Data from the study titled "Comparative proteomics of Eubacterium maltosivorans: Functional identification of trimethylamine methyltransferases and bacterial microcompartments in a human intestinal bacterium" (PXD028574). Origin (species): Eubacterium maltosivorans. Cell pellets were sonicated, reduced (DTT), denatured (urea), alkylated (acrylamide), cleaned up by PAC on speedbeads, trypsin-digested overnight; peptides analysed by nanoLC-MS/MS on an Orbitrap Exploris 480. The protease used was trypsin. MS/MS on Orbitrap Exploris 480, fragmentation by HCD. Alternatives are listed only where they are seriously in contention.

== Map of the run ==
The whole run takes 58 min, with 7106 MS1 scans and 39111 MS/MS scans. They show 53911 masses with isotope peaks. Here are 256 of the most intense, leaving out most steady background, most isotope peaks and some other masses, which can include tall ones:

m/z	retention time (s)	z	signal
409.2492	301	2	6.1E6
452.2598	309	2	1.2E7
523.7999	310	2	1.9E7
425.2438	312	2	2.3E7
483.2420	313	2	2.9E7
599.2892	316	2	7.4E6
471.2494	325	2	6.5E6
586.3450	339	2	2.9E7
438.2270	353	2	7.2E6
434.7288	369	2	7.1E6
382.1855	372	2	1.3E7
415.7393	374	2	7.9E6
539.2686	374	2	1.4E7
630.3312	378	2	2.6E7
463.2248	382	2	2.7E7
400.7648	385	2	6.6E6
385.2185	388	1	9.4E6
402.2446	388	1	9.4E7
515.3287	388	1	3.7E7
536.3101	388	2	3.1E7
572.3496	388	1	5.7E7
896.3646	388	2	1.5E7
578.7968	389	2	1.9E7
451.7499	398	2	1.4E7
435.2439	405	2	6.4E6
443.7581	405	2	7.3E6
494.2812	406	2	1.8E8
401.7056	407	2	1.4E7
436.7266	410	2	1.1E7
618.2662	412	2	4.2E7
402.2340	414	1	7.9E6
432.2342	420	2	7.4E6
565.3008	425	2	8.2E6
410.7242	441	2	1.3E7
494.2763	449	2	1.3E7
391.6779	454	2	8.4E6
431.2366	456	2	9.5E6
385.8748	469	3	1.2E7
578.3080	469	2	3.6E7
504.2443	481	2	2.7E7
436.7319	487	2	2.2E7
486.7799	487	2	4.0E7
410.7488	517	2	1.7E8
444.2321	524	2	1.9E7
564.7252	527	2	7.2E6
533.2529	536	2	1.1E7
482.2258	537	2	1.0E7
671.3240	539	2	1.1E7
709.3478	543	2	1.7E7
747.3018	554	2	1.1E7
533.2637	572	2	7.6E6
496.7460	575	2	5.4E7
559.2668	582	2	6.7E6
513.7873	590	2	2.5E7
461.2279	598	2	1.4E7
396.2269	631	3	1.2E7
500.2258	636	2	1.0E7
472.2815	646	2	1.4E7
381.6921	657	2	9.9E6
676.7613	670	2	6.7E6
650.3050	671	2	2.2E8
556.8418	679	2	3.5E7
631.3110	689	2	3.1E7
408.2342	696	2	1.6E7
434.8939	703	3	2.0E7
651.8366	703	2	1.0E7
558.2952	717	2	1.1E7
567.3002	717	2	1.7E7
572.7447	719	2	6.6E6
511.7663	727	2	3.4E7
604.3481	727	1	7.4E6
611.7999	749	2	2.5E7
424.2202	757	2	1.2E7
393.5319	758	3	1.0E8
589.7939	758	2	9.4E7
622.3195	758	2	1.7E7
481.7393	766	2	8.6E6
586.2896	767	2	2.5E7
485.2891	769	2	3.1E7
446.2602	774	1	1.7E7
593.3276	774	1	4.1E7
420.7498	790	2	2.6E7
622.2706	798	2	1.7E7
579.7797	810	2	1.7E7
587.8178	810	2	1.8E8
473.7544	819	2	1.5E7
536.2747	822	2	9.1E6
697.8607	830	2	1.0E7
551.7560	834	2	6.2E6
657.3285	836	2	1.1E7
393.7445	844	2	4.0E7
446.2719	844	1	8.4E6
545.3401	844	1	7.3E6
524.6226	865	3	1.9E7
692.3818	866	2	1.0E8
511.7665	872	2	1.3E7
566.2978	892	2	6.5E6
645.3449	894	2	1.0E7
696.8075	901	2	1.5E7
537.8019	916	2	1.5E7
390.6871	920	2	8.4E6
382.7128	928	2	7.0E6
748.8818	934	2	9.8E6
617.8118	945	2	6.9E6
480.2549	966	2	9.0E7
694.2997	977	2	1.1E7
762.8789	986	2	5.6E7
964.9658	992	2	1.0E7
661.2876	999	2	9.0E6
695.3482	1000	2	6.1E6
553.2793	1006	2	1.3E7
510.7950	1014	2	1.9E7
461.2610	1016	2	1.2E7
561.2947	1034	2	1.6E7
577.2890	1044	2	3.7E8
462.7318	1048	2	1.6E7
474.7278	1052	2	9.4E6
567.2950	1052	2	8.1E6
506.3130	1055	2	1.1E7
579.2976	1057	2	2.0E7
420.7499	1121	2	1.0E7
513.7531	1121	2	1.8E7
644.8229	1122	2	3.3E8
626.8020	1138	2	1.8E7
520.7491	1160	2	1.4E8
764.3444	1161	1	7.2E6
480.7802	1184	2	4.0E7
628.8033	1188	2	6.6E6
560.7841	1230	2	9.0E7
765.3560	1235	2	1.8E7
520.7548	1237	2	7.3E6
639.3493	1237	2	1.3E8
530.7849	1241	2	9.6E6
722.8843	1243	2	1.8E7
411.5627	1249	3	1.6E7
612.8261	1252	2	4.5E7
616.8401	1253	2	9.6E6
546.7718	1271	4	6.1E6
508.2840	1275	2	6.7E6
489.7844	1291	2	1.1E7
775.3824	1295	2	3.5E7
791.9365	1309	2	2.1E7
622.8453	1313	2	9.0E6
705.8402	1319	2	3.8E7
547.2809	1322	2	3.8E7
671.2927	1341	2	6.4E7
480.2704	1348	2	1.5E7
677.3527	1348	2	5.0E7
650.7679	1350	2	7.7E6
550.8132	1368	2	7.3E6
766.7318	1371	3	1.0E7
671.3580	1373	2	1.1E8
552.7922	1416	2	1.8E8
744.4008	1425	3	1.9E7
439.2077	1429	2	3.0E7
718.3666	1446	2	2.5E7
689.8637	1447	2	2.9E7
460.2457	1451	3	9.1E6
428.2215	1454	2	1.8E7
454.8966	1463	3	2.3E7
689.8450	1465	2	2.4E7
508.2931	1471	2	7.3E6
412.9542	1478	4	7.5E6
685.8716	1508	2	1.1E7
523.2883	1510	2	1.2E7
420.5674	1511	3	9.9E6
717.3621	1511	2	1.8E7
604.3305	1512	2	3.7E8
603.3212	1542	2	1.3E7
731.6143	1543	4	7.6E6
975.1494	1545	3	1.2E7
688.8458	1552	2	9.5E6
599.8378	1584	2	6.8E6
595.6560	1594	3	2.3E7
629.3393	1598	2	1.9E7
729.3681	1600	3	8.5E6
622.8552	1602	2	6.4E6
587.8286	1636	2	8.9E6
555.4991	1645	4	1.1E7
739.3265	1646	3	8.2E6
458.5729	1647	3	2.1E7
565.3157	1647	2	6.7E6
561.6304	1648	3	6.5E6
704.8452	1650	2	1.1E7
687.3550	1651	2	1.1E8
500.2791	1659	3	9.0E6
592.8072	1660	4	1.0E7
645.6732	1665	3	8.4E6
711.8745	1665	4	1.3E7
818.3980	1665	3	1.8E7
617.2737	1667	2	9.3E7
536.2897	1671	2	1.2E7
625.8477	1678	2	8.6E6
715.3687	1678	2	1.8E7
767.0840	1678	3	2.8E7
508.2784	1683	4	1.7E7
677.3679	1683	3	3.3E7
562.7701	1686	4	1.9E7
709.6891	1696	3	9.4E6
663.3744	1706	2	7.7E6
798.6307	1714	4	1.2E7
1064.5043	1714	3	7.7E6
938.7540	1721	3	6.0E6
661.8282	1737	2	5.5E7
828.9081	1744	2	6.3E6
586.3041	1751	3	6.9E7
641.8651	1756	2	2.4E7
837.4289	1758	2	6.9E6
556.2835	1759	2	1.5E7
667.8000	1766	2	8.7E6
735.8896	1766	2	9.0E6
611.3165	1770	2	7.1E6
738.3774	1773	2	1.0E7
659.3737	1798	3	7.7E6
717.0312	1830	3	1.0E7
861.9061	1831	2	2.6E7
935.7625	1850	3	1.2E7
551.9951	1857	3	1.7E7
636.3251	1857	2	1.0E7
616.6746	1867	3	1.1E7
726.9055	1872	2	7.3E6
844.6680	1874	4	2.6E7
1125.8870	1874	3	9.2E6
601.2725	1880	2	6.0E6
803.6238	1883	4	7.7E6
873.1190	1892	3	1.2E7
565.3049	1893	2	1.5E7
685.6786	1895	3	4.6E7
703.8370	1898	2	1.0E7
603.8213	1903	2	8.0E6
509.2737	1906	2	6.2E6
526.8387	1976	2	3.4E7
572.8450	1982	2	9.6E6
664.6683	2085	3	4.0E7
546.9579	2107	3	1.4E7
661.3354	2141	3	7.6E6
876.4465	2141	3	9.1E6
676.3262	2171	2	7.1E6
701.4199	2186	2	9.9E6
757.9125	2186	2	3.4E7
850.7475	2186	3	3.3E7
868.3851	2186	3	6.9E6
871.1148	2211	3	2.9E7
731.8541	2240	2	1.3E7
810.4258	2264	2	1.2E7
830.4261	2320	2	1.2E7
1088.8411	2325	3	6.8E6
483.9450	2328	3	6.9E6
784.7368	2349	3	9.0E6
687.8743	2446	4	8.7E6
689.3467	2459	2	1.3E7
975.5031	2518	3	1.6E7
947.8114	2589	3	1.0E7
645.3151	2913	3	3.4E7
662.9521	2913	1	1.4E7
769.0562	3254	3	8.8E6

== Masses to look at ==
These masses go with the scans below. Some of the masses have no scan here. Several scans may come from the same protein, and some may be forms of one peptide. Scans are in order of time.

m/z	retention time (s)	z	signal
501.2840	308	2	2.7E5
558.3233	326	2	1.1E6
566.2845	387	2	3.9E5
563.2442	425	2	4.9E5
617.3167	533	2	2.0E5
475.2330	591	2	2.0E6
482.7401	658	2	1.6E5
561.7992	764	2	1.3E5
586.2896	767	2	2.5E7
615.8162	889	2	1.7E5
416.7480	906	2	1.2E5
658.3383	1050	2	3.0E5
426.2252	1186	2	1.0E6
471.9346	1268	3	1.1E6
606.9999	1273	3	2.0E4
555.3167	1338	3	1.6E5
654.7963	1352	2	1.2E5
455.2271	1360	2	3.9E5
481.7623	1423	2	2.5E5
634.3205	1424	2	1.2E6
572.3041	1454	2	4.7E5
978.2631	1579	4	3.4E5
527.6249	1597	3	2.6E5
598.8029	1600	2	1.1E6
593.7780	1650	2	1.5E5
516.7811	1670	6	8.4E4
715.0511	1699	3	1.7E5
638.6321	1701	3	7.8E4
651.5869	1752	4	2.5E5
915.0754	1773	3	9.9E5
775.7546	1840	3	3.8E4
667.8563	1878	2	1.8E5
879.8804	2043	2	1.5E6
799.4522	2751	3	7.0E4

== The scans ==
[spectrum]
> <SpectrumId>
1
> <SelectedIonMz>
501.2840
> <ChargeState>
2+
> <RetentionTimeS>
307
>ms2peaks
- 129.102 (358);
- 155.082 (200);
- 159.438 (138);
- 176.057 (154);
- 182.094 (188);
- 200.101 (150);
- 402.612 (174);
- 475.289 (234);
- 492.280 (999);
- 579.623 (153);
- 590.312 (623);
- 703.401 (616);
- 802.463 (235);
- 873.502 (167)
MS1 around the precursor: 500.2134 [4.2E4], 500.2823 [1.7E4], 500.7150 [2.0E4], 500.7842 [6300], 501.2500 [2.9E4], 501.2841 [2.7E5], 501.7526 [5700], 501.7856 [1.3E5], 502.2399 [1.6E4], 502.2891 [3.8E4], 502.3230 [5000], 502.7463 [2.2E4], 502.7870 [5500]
Fragment ions:
y4: 475.289
y5 +D: 590.312
y6 +I: 703.401
y7 +V: 802.463
y8 +A: 873.502
b2 +QA: 200.101
y1-H2O: 129.102
b2-H2O: 182.094
precursor-H2O 2+: 492.280
Peptide: QAVIDEAKK (very strong)

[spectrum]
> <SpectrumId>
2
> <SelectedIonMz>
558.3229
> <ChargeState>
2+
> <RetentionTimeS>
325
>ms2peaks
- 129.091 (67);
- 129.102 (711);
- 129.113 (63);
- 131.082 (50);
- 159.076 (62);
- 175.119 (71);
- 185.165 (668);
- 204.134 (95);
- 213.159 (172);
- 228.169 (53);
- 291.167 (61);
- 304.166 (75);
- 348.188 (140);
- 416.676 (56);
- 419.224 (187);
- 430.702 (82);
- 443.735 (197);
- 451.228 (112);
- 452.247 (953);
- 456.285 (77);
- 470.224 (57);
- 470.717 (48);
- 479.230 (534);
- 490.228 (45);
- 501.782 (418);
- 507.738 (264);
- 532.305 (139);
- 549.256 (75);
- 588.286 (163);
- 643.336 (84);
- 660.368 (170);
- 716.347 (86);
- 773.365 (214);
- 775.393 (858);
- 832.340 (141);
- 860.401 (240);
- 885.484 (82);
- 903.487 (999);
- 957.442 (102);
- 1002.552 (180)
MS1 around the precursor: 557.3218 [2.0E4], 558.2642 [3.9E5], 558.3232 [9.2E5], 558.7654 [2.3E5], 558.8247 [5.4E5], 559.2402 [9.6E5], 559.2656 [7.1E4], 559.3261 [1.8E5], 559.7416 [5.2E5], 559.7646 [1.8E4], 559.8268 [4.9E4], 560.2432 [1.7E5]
Fragment ions:
y2 +GK: 204.134
y3 +S: 291.167
y4 +G: 348.188
y5 +A: 419.224
y6 +L: 532.305
y7 +Q: 660.368
y8 +D: 775.393
y9 +K: 903.487
y9 2+: 452.247
y10 +V: 1002.552
y10 2+: 501.782
b2 +IV: 213.159
b4 +KD: 456.285
y1-H2O: 129.102
y7-NH3: 643.336
y9-H2O: 885.484
y9-NH3 2+: 443.735
a2: 185.165
int VK: 228.169
Peptide: IVKDQLAGSGK (very strong)

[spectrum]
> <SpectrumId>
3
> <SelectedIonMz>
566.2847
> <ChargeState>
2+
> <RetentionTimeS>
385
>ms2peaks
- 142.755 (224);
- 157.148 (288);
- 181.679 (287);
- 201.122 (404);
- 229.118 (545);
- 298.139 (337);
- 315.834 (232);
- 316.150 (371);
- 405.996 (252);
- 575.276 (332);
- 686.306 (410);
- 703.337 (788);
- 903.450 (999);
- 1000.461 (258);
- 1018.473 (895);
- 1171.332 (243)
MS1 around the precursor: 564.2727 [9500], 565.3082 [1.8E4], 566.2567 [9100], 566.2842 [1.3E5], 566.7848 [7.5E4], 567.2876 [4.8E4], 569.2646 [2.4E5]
Fragment ions:
y5: 575.276
y6 +Q: 703.337
y8 +SI: 903.450
y9 +D: 1018.473
b2 +ID: 229.118
b3 +S: 316.150
y6-NH3: 686.306
y9-H2O: 1000.461
b3-H2O: 298.139
a2: 201.122
Peptide: IDSIQNNEAK (very strong)

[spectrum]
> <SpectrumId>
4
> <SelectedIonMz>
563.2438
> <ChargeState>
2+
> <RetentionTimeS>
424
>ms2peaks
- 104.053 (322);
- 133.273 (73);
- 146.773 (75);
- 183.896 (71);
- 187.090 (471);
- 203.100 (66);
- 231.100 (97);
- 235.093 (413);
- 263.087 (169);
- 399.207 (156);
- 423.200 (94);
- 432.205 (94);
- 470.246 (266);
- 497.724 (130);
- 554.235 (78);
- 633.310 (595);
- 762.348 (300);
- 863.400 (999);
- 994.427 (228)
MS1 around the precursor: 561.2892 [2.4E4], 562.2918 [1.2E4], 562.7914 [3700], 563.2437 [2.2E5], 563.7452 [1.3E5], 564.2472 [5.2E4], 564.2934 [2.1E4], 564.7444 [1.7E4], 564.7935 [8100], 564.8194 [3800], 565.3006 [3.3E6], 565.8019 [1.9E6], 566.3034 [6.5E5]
Fragment ions:
y3 +HSR: 399.207
y4 +A: 470.246
y5 +Y: 633.310
y6 +E: 762.348
y7 +T: 863.400
y7 2+: 432.205
y8 +M: 994.427
y8 2+: 497.724
b2 +MM: 263.087
y7-H2O 2+: 423.200
a2: 235.093
precursor-H2O 2+: 554.235
imm. M: 104.053
Peptide: MMTEYAHSR (very strong)

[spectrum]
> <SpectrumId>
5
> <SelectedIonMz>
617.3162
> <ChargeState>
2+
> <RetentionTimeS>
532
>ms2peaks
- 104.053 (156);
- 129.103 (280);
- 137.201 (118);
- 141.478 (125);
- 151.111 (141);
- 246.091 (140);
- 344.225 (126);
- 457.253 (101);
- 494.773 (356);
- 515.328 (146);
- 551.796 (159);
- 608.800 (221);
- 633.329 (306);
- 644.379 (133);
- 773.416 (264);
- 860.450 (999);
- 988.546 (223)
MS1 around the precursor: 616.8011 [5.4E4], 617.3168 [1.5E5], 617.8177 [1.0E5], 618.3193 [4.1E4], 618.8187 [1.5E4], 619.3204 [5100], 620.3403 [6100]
Fragment ions:
y4: 515.328
y5 +E: 644.379
y6 +E: 773.416
y7 +S: 860.450
y8 +K: 988.546
y8 2+: 494.773
y9 2+ +N: 551.796
b2 +MN: 246.091
precursor-NH3 2+: 608.800
imm. M: 104.053
Peptide: MNKSEELINR (very strong)

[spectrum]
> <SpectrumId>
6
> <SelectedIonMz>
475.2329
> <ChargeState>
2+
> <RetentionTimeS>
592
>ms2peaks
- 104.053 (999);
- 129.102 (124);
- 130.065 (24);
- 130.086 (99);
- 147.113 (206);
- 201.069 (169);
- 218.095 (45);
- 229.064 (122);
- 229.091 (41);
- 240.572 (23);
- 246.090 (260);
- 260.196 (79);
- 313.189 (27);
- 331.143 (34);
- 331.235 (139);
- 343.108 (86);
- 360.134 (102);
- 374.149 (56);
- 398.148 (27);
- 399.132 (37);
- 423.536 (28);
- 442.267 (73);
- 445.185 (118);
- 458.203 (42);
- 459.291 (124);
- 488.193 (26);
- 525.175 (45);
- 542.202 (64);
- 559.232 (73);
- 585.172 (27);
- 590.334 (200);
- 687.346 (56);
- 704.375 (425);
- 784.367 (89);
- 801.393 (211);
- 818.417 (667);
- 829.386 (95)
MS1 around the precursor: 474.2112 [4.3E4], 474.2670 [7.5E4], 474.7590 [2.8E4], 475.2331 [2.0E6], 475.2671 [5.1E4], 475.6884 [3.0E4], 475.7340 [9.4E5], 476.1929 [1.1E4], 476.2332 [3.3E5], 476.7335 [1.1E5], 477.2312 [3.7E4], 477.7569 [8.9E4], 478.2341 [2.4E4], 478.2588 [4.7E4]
Fragment ions:
y1 +K: 147.113
y2 +L: 260.196
y3 +A: 331.235
y4 +Q: 459.291
y5 +M: 590.334
y6 +N: 704.375
y7 +N: 818.417
b2 +MN: 246.090
b3 +N: 360.134
y1-H2O: 129.102
y1-NH3: 130.086
y4-NH3: 442.267
y6-NH3: 687.346
y7-NH3: 801.393
b2-NH3: 229.064
b3-NH3: 343.108
a2: 218.095
int NN: 229.091
int QAL: 313.189
int MQA: 331.143
int NMQ: 374.149
int NMQA: 445.185
int NNMQ: 488.193
imm. M: 104.053
Peptide: MNNMQALK (very strong)

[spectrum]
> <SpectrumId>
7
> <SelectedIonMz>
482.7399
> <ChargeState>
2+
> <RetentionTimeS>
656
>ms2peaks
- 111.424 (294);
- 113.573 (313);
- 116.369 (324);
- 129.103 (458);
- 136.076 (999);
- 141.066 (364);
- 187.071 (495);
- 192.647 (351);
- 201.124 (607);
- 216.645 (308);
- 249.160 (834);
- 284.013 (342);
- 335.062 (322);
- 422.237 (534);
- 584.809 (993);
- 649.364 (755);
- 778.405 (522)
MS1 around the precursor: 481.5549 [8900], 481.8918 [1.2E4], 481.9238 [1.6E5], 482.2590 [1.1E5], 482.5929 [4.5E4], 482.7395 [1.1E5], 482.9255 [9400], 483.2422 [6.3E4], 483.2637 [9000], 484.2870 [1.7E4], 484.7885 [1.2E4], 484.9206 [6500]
Fragment ions:
y4: 422.237
y6 +VQ: 649.364
y7 +E: 778.405
b2 +AD: 187.071
y1-H2O: 129.103
y2-NH3: 201.124
Peptide: ADEVQFGAK (strong)

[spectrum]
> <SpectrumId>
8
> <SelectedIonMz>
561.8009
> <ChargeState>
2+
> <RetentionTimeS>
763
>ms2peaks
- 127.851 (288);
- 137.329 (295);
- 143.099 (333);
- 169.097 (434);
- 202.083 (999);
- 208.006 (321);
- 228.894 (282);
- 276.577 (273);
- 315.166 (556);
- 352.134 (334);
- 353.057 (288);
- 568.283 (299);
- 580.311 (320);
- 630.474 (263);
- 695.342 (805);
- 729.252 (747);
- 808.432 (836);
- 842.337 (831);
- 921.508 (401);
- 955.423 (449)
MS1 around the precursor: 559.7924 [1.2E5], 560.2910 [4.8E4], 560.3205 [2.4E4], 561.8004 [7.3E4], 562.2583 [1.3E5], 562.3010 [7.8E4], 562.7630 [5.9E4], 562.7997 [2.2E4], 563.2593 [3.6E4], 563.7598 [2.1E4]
Fragment ions:
y4: 580.311
y5 +D: 695.342
y6 +L: 808.432
y7 +L: 921.508
b2 +SN: 202.083
b3 +L: 315.166
Peptide: SNLLDYNRK (very strong)

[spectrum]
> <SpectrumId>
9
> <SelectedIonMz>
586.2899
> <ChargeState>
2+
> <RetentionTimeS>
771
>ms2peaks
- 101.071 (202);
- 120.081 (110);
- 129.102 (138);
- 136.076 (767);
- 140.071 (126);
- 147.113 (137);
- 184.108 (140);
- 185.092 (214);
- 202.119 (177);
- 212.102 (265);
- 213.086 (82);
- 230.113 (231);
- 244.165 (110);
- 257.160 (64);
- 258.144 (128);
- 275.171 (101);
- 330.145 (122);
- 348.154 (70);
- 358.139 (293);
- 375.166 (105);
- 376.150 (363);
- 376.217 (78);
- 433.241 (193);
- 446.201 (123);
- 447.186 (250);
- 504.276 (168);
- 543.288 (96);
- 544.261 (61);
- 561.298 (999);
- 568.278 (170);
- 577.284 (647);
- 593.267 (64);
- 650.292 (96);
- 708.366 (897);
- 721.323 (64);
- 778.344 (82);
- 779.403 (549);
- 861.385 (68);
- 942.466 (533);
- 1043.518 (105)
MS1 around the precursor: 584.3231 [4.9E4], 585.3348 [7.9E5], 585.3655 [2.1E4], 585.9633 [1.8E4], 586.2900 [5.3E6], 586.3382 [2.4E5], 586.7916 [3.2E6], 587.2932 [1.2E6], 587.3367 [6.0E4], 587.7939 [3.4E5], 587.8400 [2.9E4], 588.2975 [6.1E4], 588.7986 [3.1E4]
Fragment ions:
y1 +K: 147.113
y2 +Q: 275.171
y3 +T: 376.217
y4 +G: 433.241
y5 +A: 504.276
y6 +G: 561.298
y7 +F: 708.366
y8 +A: 779.403
y9 +Y: 942.466
y10 +T: 1043.518
b2 +QT: 230.113
y1-H2O: 129.102
y2-H2O: 257.160
y2-NH3: 258.144
y6-H2O: 543.288
b2-H2O: 212.102
b2-NH3: 213.086
b3-H2O: 375.166
b3-NH3: 376.150
b4-H2O: 446.201
b4-NH3: 447.186
b5-H2O: 593.267
b6-H2O: 650.292
b7-H2O: 721.323
b8-H2O: 778.344
a1: 101.071
a2: 202.119
precursor-H2O 2+: 577.284
imm. F: 120.081
imm. Y: 136.076
Peptide: QTYAFGAGTQK (very strong)

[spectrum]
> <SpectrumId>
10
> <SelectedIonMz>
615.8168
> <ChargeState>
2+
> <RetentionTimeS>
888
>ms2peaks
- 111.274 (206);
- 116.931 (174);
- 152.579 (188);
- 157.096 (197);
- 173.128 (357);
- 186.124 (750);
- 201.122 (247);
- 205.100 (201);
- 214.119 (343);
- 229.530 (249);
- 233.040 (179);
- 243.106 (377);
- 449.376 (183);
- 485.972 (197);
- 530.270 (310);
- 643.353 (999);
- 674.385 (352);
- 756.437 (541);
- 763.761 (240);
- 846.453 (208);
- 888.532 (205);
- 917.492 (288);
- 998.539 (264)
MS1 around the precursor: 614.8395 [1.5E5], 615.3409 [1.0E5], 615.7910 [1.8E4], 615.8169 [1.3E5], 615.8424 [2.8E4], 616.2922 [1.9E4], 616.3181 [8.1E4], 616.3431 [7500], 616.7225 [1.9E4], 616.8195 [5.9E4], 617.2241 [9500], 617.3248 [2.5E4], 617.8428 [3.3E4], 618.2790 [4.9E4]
Fragment ions:
y5: 530.270
y6 +I: 643.353
y7 +I: 756.437
y9 +NQ: 998.539
a2: 205.100
Peptide: TMNQIISNPGR (strong)

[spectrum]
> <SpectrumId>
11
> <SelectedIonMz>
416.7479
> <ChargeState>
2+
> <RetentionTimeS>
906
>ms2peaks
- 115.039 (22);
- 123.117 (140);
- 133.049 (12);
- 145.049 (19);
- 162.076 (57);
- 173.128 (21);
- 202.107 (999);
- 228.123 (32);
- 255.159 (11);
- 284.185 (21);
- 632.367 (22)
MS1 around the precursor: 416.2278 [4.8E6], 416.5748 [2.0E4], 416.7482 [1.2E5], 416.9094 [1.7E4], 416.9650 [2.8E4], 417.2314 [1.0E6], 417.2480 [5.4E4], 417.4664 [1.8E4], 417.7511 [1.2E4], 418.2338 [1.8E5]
Fragment ions:
y5: 632.367
a2: 173.128
Peptide: SITVREK (weak)

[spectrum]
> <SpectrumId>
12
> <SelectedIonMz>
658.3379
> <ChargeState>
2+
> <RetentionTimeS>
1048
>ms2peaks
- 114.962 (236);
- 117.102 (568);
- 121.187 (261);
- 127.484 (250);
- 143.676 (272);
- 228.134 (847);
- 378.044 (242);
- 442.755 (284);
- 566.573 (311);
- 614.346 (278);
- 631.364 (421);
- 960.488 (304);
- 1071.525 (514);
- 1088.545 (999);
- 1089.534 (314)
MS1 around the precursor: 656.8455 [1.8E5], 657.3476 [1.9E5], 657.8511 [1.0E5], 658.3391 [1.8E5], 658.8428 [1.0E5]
Fragment ions:
y5: 631.364
y8 +DDV: 960.488
y9 +Q: 1088.545
b2 +VQ: 228.134
y5-NH3: 614.346
y9-NH3: 1071.525
Peptide: VQQDDVIEIEK (strong)

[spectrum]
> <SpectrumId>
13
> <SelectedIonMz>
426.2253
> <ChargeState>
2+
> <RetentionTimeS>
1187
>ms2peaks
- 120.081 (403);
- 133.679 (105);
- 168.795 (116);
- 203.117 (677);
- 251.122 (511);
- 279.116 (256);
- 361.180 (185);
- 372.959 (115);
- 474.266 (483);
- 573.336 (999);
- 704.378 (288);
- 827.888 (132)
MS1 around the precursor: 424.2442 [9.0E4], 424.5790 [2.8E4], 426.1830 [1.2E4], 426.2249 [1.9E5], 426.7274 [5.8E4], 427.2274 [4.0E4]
Fragment ions:
y3 +GER: 361.180
y4 +I: 474.266
y5 +V: 573.336
y6 +M: 704.378
b2 +FM: 279.116
a2: 251.122
imm. F: 120.081
Peptide: FMVIGER (very strong)

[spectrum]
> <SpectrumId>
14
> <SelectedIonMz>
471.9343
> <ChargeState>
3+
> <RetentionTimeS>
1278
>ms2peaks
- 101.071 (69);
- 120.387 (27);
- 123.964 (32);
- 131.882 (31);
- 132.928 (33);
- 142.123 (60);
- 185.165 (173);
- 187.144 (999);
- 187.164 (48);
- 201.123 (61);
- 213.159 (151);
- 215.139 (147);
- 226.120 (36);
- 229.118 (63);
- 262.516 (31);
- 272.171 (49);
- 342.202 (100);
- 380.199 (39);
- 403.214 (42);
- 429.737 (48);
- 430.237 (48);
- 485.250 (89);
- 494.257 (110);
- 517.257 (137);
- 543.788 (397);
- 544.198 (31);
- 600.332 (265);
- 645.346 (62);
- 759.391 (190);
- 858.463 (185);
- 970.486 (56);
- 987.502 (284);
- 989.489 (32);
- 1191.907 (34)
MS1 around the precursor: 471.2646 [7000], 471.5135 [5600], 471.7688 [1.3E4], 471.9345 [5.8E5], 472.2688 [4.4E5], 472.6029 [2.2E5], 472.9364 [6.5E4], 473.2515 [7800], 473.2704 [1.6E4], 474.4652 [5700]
Fragment ions:
y2 +PR: 272.171
y3 +M: 403.214
y4 +N: 517.257
y5 +K: 645.346
y6 +N: 759.391
y6 2+: 380.199
y7 +V: 858.463
y7 2+: 429.737
y8 +E: 987.502
y8 2+: 494.257
y9 2+ +V: 543.788
y10 2+ +I: 600.332
b2 +TI: 215.139
y8-NH3: 970.486
y8-H2O 2+: 485.250
a2: 187.144
int IV-CO: 185.165
int VE-CO: 201.123
int IV: 213.159
int VE: 229.118
int IVE: 342.202
y7 2+ 13C: 430.237
Peptide: TIIVEVNKNMPR (very strong)

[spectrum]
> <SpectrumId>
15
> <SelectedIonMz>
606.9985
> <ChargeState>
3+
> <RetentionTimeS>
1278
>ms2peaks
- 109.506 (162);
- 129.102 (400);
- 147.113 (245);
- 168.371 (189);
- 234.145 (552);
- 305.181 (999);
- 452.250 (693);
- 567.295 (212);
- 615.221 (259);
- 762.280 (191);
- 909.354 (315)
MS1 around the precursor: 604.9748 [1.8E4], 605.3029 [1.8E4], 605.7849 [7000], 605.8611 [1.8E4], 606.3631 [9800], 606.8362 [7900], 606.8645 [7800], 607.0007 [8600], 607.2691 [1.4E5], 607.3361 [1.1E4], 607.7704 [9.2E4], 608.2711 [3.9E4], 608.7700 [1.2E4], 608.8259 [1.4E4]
Fragment ions:
y1 +K: 147.113
y2 +S: 234.145
y5 2+ +VIY: 305.181
y1-H2O: 129.102
Peptide: KVPLDVKEGDEVIYSK (weak)

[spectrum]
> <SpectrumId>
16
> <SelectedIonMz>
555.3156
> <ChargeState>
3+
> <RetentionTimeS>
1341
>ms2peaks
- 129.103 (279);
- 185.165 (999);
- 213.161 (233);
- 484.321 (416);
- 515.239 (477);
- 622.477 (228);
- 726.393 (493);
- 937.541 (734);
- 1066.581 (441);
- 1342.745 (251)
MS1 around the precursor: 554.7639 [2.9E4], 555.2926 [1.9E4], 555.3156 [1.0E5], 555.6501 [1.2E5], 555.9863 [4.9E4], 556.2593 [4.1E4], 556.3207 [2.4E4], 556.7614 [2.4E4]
Fragment ions:
y4: 484.321
y8: 937.541
y9 +E: 1066.581
y13 2+: 726.393
b2 +LV: 213.161
a2: 185.165
Peptide: LVAEGKEPENIVIRP (strong)

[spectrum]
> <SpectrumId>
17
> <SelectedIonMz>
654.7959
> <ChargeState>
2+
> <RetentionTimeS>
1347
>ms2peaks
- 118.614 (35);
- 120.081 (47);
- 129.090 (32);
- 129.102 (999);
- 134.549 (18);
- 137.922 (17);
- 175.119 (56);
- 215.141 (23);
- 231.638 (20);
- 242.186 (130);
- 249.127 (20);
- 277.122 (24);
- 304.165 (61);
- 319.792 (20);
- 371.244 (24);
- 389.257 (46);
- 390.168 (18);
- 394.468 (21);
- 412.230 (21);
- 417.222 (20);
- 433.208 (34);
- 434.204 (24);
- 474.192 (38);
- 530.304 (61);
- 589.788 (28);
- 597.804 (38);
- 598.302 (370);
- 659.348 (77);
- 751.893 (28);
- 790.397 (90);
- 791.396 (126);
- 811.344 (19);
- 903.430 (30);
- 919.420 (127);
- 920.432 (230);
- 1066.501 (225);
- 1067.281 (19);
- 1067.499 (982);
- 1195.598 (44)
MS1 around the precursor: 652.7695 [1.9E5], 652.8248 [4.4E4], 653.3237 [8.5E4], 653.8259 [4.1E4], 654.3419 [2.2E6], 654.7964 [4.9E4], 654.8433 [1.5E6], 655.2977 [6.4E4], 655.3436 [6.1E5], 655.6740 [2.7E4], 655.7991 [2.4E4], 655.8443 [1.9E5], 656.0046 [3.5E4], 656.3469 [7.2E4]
Fragment ions:
y1 +R: 175.119
y2 +E: 304.165
y3 +E: 433.208
y7 2+: 474.192
b2 +LT: 215.141
imm. F: 120.081
Peptide: LTFHDFDEER (strong)

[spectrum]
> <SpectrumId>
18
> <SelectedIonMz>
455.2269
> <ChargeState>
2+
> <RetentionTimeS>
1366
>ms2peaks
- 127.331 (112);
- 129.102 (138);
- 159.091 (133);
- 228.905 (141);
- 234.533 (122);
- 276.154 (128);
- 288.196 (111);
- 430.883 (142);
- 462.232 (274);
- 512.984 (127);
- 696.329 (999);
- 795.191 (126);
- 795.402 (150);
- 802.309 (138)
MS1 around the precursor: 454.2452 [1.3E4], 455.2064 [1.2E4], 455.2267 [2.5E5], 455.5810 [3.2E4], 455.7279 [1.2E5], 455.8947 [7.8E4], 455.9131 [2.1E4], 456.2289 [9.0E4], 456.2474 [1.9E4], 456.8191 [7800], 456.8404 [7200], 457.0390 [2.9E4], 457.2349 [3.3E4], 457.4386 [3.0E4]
Fragment ions:
y2 +EK: 276.154
y3 +W: 462.232
y5 +SF: 696.329
y6 +V: 795.402
y1-H2O: 129.102
imm. W: 159.091
Peptide: GGVSFWEK (very strong)

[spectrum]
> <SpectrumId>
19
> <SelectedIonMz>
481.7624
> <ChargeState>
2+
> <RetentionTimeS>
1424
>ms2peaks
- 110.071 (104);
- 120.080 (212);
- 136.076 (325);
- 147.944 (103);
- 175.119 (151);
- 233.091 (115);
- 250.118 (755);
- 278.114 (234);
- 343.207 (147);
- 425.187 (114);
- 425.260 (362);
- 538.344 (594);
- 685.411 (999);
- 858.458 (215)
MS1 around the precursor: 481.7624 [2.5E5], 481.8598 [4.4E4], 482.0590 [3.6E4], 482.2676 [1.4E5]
Fragment ions:
y1 +R: 175.119
y3 +HI: 425.260
y4 +I: 538.344
y5 +F: 685.411
y5 2+: 343.207
b2 +NY: 278.114
b3 +F: 425.187
a2: 250.118
imm. H: 110.071
imm. F: 120.080
imm. Y: 136.076
Peptide: NYFIHIR (very strong)

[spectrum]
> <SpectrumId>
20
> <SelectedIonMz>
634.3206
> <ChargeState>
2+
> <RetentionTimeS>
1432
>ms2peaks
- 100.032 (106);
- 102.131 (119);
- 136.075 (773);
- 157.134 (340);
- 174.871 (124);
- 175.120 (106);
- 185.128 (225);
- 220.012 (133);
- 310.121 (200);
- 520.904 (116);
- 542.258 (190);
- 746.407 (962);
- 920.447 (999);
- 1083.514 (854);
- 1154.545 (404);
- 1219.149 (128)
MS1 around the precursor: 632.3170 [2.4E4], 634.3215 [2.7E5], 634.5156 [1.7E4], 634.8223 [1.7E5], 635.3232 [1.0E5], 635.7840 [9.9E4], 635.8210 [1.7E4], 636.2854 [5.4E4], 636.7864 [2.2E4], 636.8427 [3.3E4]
Fragment ions:
y1 +R: 175.120
y6: 746.407
y7 +C(+71.04): 920.447
y8 +Y: 1083.514
y8 2+: 542.258
y9 +A: 1154.545
b2 +IA: 185.128
a2: 157.134
imm. Y: 136.075
Peptide: IAYC(+71.04)SELLER (strong)

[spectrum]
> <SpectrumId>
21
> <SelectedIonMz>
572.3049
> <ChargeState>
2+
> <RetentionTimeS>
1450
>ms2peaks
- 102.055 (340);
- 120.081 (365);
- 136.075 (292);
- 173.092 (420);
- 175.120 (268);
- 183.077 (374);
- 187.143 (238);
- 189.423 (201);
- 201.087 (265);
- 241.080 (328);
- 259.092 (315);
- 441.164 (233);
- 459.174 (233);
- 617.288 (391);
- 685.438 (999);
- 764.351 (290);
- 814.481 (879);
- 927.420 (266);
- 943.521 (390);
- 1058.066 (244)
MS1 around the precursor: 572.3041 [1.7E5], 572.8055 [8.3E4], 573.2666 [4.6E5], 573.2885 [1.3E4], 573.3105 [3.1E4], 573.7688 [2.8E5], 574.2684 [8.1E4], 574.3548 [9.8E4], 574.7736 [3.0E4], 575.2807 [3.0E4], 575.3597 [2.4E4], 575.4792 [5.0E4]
Fragment ions:
y1 +R: 175.120
y6: 685.438
y7 +E: 814.481
y8 +E: 943.521
b2 +EA: 201.087
b4 +EE: 459.174
b2-H2O: 183.077
b4-H2O: 441.164
a1: 102.055
a2: 173.092
int EE: 259.092
Peptide: EAEELGNLIR (strong)

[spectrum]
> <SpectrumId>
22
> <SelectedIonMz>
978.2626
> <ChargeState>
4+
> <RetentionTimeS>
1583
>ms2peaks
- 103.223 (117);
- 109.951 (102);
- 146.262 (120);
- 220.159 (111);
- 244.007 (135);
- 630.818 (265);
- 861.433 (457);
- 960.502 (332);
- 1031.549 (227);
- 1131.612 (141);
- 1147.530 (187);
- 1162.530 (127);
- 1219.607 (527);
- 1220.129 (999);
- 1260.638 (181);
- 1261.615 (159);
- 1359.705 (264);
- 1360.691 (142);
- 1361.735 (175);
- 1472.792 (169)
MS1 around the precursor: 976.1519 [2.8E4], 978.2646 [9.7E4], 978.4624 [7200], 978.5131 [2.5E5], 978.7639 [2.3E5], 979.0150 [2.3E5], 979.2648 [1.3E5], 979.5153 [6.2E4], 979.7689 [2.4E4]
Fragment ions:
y9: 861.433
y10 +V: 960.502
y11 +A: 1031.549
b12: 1260.638
b12 2+: 630.818
b13 +V: 1359.705
b14 +L: 1472.792
Peptide: VKEEEVTTSSGIVLPGSAQEKPQQGTVVAVGSGEIVDGK (weak)

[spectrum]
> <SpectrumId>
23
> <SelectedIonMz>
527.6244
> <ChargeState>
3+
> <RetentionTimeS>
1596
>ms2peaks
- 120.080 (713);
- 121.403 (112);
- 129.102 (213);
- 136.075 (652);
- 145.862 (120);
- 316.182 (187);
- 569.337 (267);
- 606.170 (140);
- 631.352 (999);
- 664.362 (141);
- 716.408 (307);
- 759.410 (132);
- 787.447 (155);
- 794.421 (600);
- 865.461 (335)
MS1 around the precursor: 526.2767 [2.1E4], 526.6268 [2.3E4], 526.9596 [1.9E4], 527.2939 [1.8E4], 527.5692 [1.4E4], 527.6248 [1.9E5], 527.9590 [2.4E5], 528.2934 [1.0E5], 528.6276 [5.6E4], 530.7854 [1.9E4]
Fragment ions:
y5: 631.352
y5 2+: 316.182
y6 +Y: 794.421
y7 +A: 865.461
b6: 569.337
b7 +F: 716.408
b8 +A: 787.447
imm. F: 120.080
imm. Y: 136.075
Peptide: KAIAQGFAYYT(-18.01)PIR (very weak)

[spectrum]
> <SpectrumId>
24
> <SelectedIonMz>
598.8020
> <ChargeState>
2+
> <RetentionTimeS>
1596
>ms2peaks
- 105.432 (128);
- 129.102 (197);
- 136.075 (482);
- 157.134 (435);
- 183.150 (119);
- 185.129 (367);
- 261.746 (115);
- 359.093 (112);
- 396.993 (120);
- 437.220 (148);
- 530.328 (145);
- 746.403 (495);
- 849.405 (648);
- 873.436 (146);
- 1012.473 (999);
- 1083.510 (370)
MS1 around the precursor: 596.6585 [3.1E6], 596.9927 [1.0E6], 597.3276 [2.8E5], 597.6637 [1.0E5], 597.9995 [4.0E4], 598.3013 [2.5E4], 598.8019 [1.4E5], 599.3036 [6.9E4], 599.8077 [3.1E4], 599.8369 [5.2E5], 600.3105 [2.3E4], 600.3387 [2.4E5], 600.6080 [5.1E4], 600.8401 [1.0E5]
Against scan 20, the neutral mass is about 71.04 Da lighter. Recurring here: that scan's b2 and y6. Shifted by that mass: scan 20's y7 to 849.405, y8 to 1012.473, y9 to 1083.510.
Fragment ions:
y4: 530.328
y6 +SE: 746.403
y7 +C: 849.405
y8 +Y: 1012.473
y9 +A: 1083.510
b2 +IA: 185.129
a2: 157.134
imm. Y: 136.075
Peptide: IAYCSELLER (very strong)

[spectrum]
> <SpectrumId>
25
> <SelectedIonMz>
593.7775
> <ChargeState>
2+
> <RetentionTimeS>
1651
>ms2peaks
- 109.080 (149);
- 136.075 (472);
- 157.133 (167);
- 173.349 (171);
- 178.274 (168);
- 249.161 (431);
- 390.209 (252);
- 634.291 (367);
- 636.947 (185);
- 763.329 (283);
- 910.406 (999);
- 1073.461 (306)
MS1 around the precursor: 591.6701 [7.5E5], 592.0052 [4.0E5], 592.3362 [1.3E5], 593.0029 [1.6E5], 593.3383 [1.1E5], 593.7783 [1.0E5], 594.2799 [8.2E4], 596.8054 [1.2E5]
Fragment ions:
y5: 634.291
y6 +E: 763.329
y7 +F: 910.406
y8 +Y: 1073.461
a2: 249.161
imm. Y: 136.075
Peptide: IYFEGDWTR (very strong)

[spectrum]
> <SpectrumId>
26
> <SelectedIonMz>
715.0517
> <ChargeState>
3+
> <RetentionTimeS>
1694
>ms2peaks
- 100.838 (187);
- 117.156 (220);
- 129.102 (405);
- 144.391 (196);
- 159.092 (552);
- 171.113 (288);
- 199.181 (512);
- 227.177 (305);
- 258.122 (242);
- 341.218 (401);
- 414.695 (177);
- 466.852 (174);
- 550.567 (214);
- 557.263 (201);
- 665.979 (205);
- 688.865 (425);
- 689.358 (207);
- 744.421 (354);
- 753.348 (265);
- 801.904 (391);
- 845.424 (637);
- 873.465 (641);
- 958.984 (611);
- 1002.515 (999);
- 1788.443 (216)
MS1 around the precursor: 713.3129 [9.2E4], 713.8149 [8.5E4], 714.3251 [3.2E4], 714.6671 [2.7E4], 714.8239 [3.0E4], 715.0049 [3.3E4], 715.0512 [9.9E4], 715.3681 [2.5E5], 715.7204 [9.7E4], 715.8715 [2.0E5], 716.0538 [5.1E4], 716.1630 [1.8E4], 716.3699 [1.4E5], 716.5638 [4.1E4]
Fragment ions:
y6: 753.348
y12 2+: 688.865
y14 2+ +PE: 801.904
y15 2+ +S: 845.424
y17 2+ +NI: 958.984
b2 +LI: 227.177
b3 +N: 341.218
a2: 199.181
Peptide: LINISPEPVKIADETYGQR (strong)

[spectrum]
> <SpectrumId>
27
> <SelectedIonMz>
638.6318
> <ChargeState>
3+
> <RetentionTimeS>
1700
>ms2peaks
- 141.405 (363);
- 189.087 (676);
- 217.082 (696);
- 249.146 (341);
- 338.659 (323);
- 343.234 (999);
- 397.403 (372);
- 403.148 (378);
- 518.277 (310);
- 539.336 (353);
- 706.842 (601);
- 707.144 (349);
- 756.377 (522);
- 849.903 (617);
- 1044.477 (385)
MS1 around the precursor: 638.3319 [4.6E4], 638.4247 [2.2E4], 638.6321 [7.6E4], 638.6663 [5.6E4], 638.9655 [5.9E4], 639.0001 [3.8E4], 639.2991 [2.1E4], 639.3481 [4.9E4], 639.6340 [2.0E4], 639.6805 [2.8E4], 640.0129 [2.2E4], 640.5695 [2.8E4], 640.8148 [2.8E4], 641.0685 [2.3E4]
Fragment ions:
y12 2+: 706.842
y13 2+ +V: 756.377
b2 +SE: 217.082
b4 +DA: 403.148
a2: 189.087
Peptide: SEDAVEIIAMDHSFHGR (weak)

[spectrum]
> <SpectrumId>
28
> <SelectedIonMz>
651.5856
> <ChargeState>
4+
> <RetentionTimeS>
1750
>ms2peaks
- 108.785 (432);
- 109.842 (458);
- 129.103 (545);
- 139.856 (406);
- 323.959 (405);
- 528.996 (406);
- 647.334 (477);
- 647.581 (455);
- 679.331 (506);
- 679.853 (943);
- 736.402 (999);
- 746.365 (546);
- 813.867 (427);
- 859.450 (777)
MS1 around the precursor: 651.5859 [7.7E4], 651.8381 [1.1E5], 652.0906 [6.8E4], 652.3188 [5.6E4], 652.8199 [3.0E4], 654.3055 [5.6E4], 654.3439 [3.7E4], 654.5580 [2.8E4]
Fragment ions:
y7: 746.365
y8 +L: 859.450
y12 2+: 679.853
y13 2+ +I: 736.402
y1-H2O: 129.103
b11-NH3 2+: 679.331
precursor-NH3 4+: 647.334
precursor-NH3 4+ 13C: 647.581
Peptide: QYRVQQDDVIEIEKLNLEDGAK (weak)

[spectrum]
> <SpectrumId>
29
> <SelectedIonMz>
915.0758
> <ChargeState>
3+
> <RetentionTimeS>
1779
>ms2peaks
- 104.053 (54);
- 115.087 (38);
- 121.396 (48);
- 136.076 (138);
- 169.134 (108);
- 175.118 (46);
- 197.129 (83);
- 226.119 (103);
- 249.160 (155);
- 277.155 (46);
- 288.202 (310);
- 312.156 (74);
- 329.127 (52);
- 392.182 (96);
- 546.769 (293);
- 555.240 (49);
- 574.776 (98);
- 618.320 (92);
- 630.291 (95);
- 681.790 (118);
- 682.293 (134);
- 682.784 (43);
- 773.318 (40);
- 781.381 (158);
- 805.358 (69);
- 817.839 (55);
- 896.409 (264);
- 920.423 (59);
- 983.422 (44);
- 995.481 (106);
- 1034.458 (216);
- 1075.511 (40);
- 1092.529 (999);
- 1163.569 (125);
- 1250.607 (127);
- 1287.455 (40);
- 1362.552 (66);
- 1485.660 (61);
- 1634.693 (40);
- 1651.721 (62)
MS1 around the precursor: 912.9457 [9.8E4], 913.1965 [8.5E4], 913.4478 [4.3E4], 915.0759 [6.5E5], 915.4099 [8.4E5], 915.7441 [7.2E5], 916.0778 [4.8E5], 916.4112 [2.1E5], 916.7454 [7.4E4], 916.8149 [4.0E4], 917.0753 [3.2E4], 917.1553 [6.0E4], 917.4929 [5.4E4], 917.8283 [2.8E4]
Fragment ions:
y1 +R: 175.118
y2 +I: 288.202
y5 +TND: 618.320
y6 +Y: 781.381
y7 +D: 896.409
y8 +V: 995.481
y9 +P: 1092.529
y9 2+: 546.769
y10 +A: 1163.569
y11 +S: 1250.607
b2 +LY: 277.155
b3 +D: 392.182
b4 +Y: 555.240
b7 +IHD: 920.423
b8 +N: 1034.458
b10 2+ +PQ: 630.291
b11 2+ +C: 681.790
y9-NH3: 1075.511
b14-NH3 2+: 817.839
a2: 249.160
int PV-CO: 169.134
int PV: 197.129
int PQ: 226.119
int PVD: 312.156
int PQC: 329.127
imm. M: 104.053
imm. Y: 136.076
b11 2+ 13C: 682.293
Peptide: LYDYIHDNPQCMSAPVDYTNDIR (very strong)

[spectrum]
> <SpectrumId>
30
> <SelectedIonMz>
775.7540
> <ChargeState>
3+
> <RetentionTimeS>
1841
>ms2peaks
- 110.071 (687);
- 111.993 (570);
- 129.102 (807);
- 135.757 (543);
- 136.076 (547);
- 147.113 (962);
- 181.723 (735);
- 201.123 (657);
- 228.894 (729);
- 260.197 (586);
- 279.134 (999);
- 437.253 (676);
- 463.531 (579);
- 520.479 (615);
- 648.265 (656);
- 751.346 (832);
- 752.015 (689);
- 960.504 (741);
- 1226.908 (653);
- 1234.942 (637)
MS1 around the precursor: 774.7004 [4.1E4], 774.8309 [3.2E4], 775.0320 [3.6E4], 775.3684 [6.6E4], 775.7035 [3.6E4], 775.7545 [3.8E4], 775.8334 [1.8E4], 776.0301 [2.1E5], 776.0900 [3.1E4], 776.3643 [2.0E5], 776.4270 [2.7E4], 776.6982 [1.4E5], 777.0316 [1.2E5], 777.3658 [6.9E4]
Fragment ions: none made
Peptide: unidentified

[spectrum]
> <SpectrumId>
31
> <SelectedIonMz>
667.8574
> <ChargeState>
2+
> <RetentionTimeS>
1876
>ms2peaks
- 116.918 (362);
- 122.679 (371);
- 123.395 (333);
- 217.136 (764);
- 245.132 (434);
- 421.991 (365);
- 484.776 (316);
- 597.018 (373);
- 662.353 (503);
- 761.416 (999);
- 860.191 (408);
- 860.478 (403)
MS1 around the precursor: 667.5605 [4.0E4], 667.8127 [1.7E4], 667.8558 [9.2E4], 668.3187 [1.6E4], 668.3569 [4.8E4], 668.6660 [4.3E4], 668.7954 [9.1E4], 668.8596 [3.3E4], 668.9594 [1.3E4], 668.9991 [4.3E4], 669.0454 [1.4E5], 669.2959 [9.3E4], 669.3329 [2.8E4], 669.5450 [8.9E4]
Fragment ions:
y6: 662.353
y7 +V: 761.416
y8 +V: 860.478
b2 +LM: 245.132
a2: 217.136
Peptide: LMETVVACDIIK (strong)

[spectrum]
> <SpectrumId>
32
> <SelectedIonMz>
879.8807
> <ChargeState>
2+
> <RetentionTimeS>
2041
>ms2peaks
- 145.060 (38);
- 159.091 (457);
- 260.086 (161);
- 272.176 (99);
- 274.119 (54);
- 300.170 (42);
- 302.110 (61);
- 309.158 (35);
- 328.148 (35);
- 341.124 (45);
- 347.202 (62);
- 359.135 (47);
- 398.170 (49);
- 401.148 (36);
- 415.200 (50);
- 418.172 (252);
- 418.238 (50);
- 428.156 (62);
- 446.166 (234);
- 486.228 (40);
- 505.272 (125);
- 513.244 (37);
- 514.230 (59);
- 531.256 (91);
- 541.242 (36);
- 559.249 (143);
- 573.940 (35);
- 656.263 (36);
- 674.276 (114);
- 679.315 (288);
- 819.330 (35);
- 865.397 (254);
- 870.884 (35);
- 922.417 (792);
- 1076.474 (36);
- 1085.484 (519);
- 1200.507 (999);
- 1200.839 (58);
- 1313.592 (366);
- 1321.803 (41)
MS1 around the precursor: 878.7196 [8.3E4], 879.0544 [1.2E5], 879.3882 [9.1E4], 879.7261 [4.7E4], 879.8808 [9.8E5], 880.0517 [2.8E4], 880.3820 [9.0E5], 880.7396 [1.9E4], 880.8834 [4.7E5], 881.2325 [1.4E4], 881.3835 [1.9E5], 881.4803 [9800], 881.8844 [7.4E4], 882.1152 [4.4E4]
Fragment ions:
y3 +TAR: 347.202
y4 +A: 418.238
y5 +S: 505.272
y6 +C(+71.04): 679.315
y7 +W: 865.397
y8 +G: 922.417
y9 +Y: 1085.484
y10 +D: 1200.507
y11 +L: 1313.592
b2 +SG: 145.060
b3 +D: 260.086
b4 +W: 446.166
b5 +L: 559.249
b6 +D: 674.276
b4-H2O: 428.156
b5-H2O: 541.242
b6-H2O: 656.263
b7-H2O: 819.330
a4: 418.172
a5: 531.256
int WL-CO: 272.176
int WL: 300.170
int GDW: 359.135
imm. W: 159.091
Peptide: SGDWLDYGWC(+71.04)SATAR (strong)

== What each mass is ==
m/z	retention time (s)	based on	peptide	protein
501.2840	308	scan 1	QAVIDEAKK	Uroporphyrinogen decarboxylase (URO-D) domain-containing protein (A0A4P9CBX7)
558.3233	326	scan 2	IVKDQLAGSGK	Pyridine nucleotide-disulfide oxidoreductase (A0A4P9C7M9)
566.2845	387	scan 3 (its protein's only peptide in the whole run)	IDSIQNNEAK	sn-glycerol-1-phosphate dehydrogenase (A0A4P9C3M4) (rests on one peptide)
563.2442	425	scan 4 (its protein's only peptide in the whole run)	MMTEYAHSR	Serine acetyltransferase (A0A4P9C5J0) (rests on one peptide)
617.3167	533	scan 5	MNKSEELINR	argD
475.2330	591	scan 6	MNNMQALK	Transglutaminase (A0A4P9C6Z5)
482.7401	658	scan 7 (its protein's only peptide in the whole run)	ADEVQFGAK	Uncharacterized protein (A0A4P9C5H6) (rests on one peptide)
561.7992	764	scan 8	SNLLDYNRK	inorganic diphosphatase (A0A4P9CE84)
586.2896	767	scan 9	QTYAFGAGTQK	Butyryl-CoA:acetate CoA-transferase (A0A4P9CD14)
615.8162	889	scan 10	TMNQIISNPGR	inorganic diphosphatase (A0A4P9CE84)
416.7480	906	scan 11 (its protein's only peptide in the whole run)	SITVREK (uncertain)	CoA-disulfide reductase (A0A4V1GMI2), if the peptide is right (rests on one peptide)
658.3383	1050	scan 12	VQQDDVIEIEK	rplU
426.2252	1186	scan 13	FMVIGER	Carbon monoxide dehydrogenase (A0A4P9CCA5)
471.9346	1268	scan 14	TIIVEVNKNMPR	Butyryl-CoA:acetate CoA-transferase (A0A4P9CD14)
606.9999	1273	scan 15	KVPLDVKEGDEVIYSK (uncertain)	groES, if the peptide is right
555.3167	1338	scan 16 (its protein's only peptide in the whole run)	LVAEGKEPENIVIRP	GyaR protein (A0A4P9C3D0) (rests on one peptide)
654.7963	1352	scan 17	LTFHDFDEER	Transglutaminase (A0A4P9C6Z5)
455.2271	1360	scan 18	GGVSFWEK	Rhodanese-like domain-containing protein (A0A4P9C851)
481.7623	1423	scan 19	NYFIHIR	Transglutaminase (A0A4P9C6Z5)
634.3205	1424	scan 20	IAYC(+71.04)SELLER	Carbon monoxide dehydrogenase (A0A4P9CCA5)
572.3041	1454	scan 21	EAEELGNLIR	Transglutaminase (A0A4P9C6Z5)
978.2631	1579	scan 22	VKEEEVTTSSGIVLPGSAQEKPQQGTVVAVGSGEIVDGK (uncertain)	groES, if the peptide is right
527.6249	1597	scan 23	KAIAQGFAYYT(-18.01)PIR (only a guess)	Butyryl-CoA:acetate CoA-transferase (A0A4P9CD14), if the peptide is right
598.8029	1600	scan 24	IAYCSELLER	Carbon monoxide dehydrogenase (A0A4P9CCA5)
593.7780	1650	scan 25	IYFEGDWTR	Uroporphyrinogen decarboxylase (URO-D) domain-containing protein (A0A4P9CBX7)
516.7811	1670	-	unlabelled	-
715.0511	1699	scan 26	LINISPEPVKIADETYGQR	Transglutaminase (A0A4P9C6Z5)
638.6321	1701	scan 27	SEDAVEIIAMDHSFHGR (uncertain)	argD, if the peptide is right
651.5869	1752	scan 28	QYRVQQDDVIEIEKLNLEDGAK (uncertain)	rplU, if the peptide is right
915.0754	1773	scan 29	LYDYIHDNPQCMSAPVDYTNDIR	Butyryl-CoA:acetate CoA-transferase (A0A4P9CD14)
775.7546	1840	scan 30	unlabelled	-
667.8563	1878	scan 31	LMETVVACDIIK	Carbon monoxide dehydrogenase (A0A4P9CCA5)
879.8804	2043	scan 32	SGDWLDYGWC(+71.04)SATAR	Butyryl-CoA:acetate CoA-transferase (A0A4P9CD14)
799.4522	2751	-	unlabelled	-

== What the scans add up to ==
- Scans 1 and 25: 2 peptides of Uroporphyrinogen decarboxylase (URO-D) domain-containing protein (CPZ25_017860, A0A4P9CBX7). These scans cover residues 276-284 and 334-342 of its 385 residues.
- Scans 6, 17, 19, 21 and 26: 5 peptides of Transglutaminase (CPZ25_007980, A0A4P9C6Z5). These scans cover residues 1-8, 153-159, 167-176, 193-211 and 436-445 of its 454 residues.
- Scans 8 and 10: 2 peptides of inorganic diphosphatase (CPZ25_018565, A0A4P9CE84). These scans cover residues 90-100 and 292-300 of its 540 residues.
- Scans 9, 14, 29 and 32: 4 peptides of Butyryl-CoA:acetate CoA-transferase (CPZ25_020360, A0A4P9CD14). These scans cover residues 23-37, 153-164 and 274-307 of its 450 residues. Scan 23 may belong here too.
- Scans 13, 20, 24 and 31: 3 peptides of Carbon monoxide dehydrogenase (CPZ25_018700, A0A4P9CCA5). These scans cover residues 4-10, 141-150 and 238-249 of its 261 residues.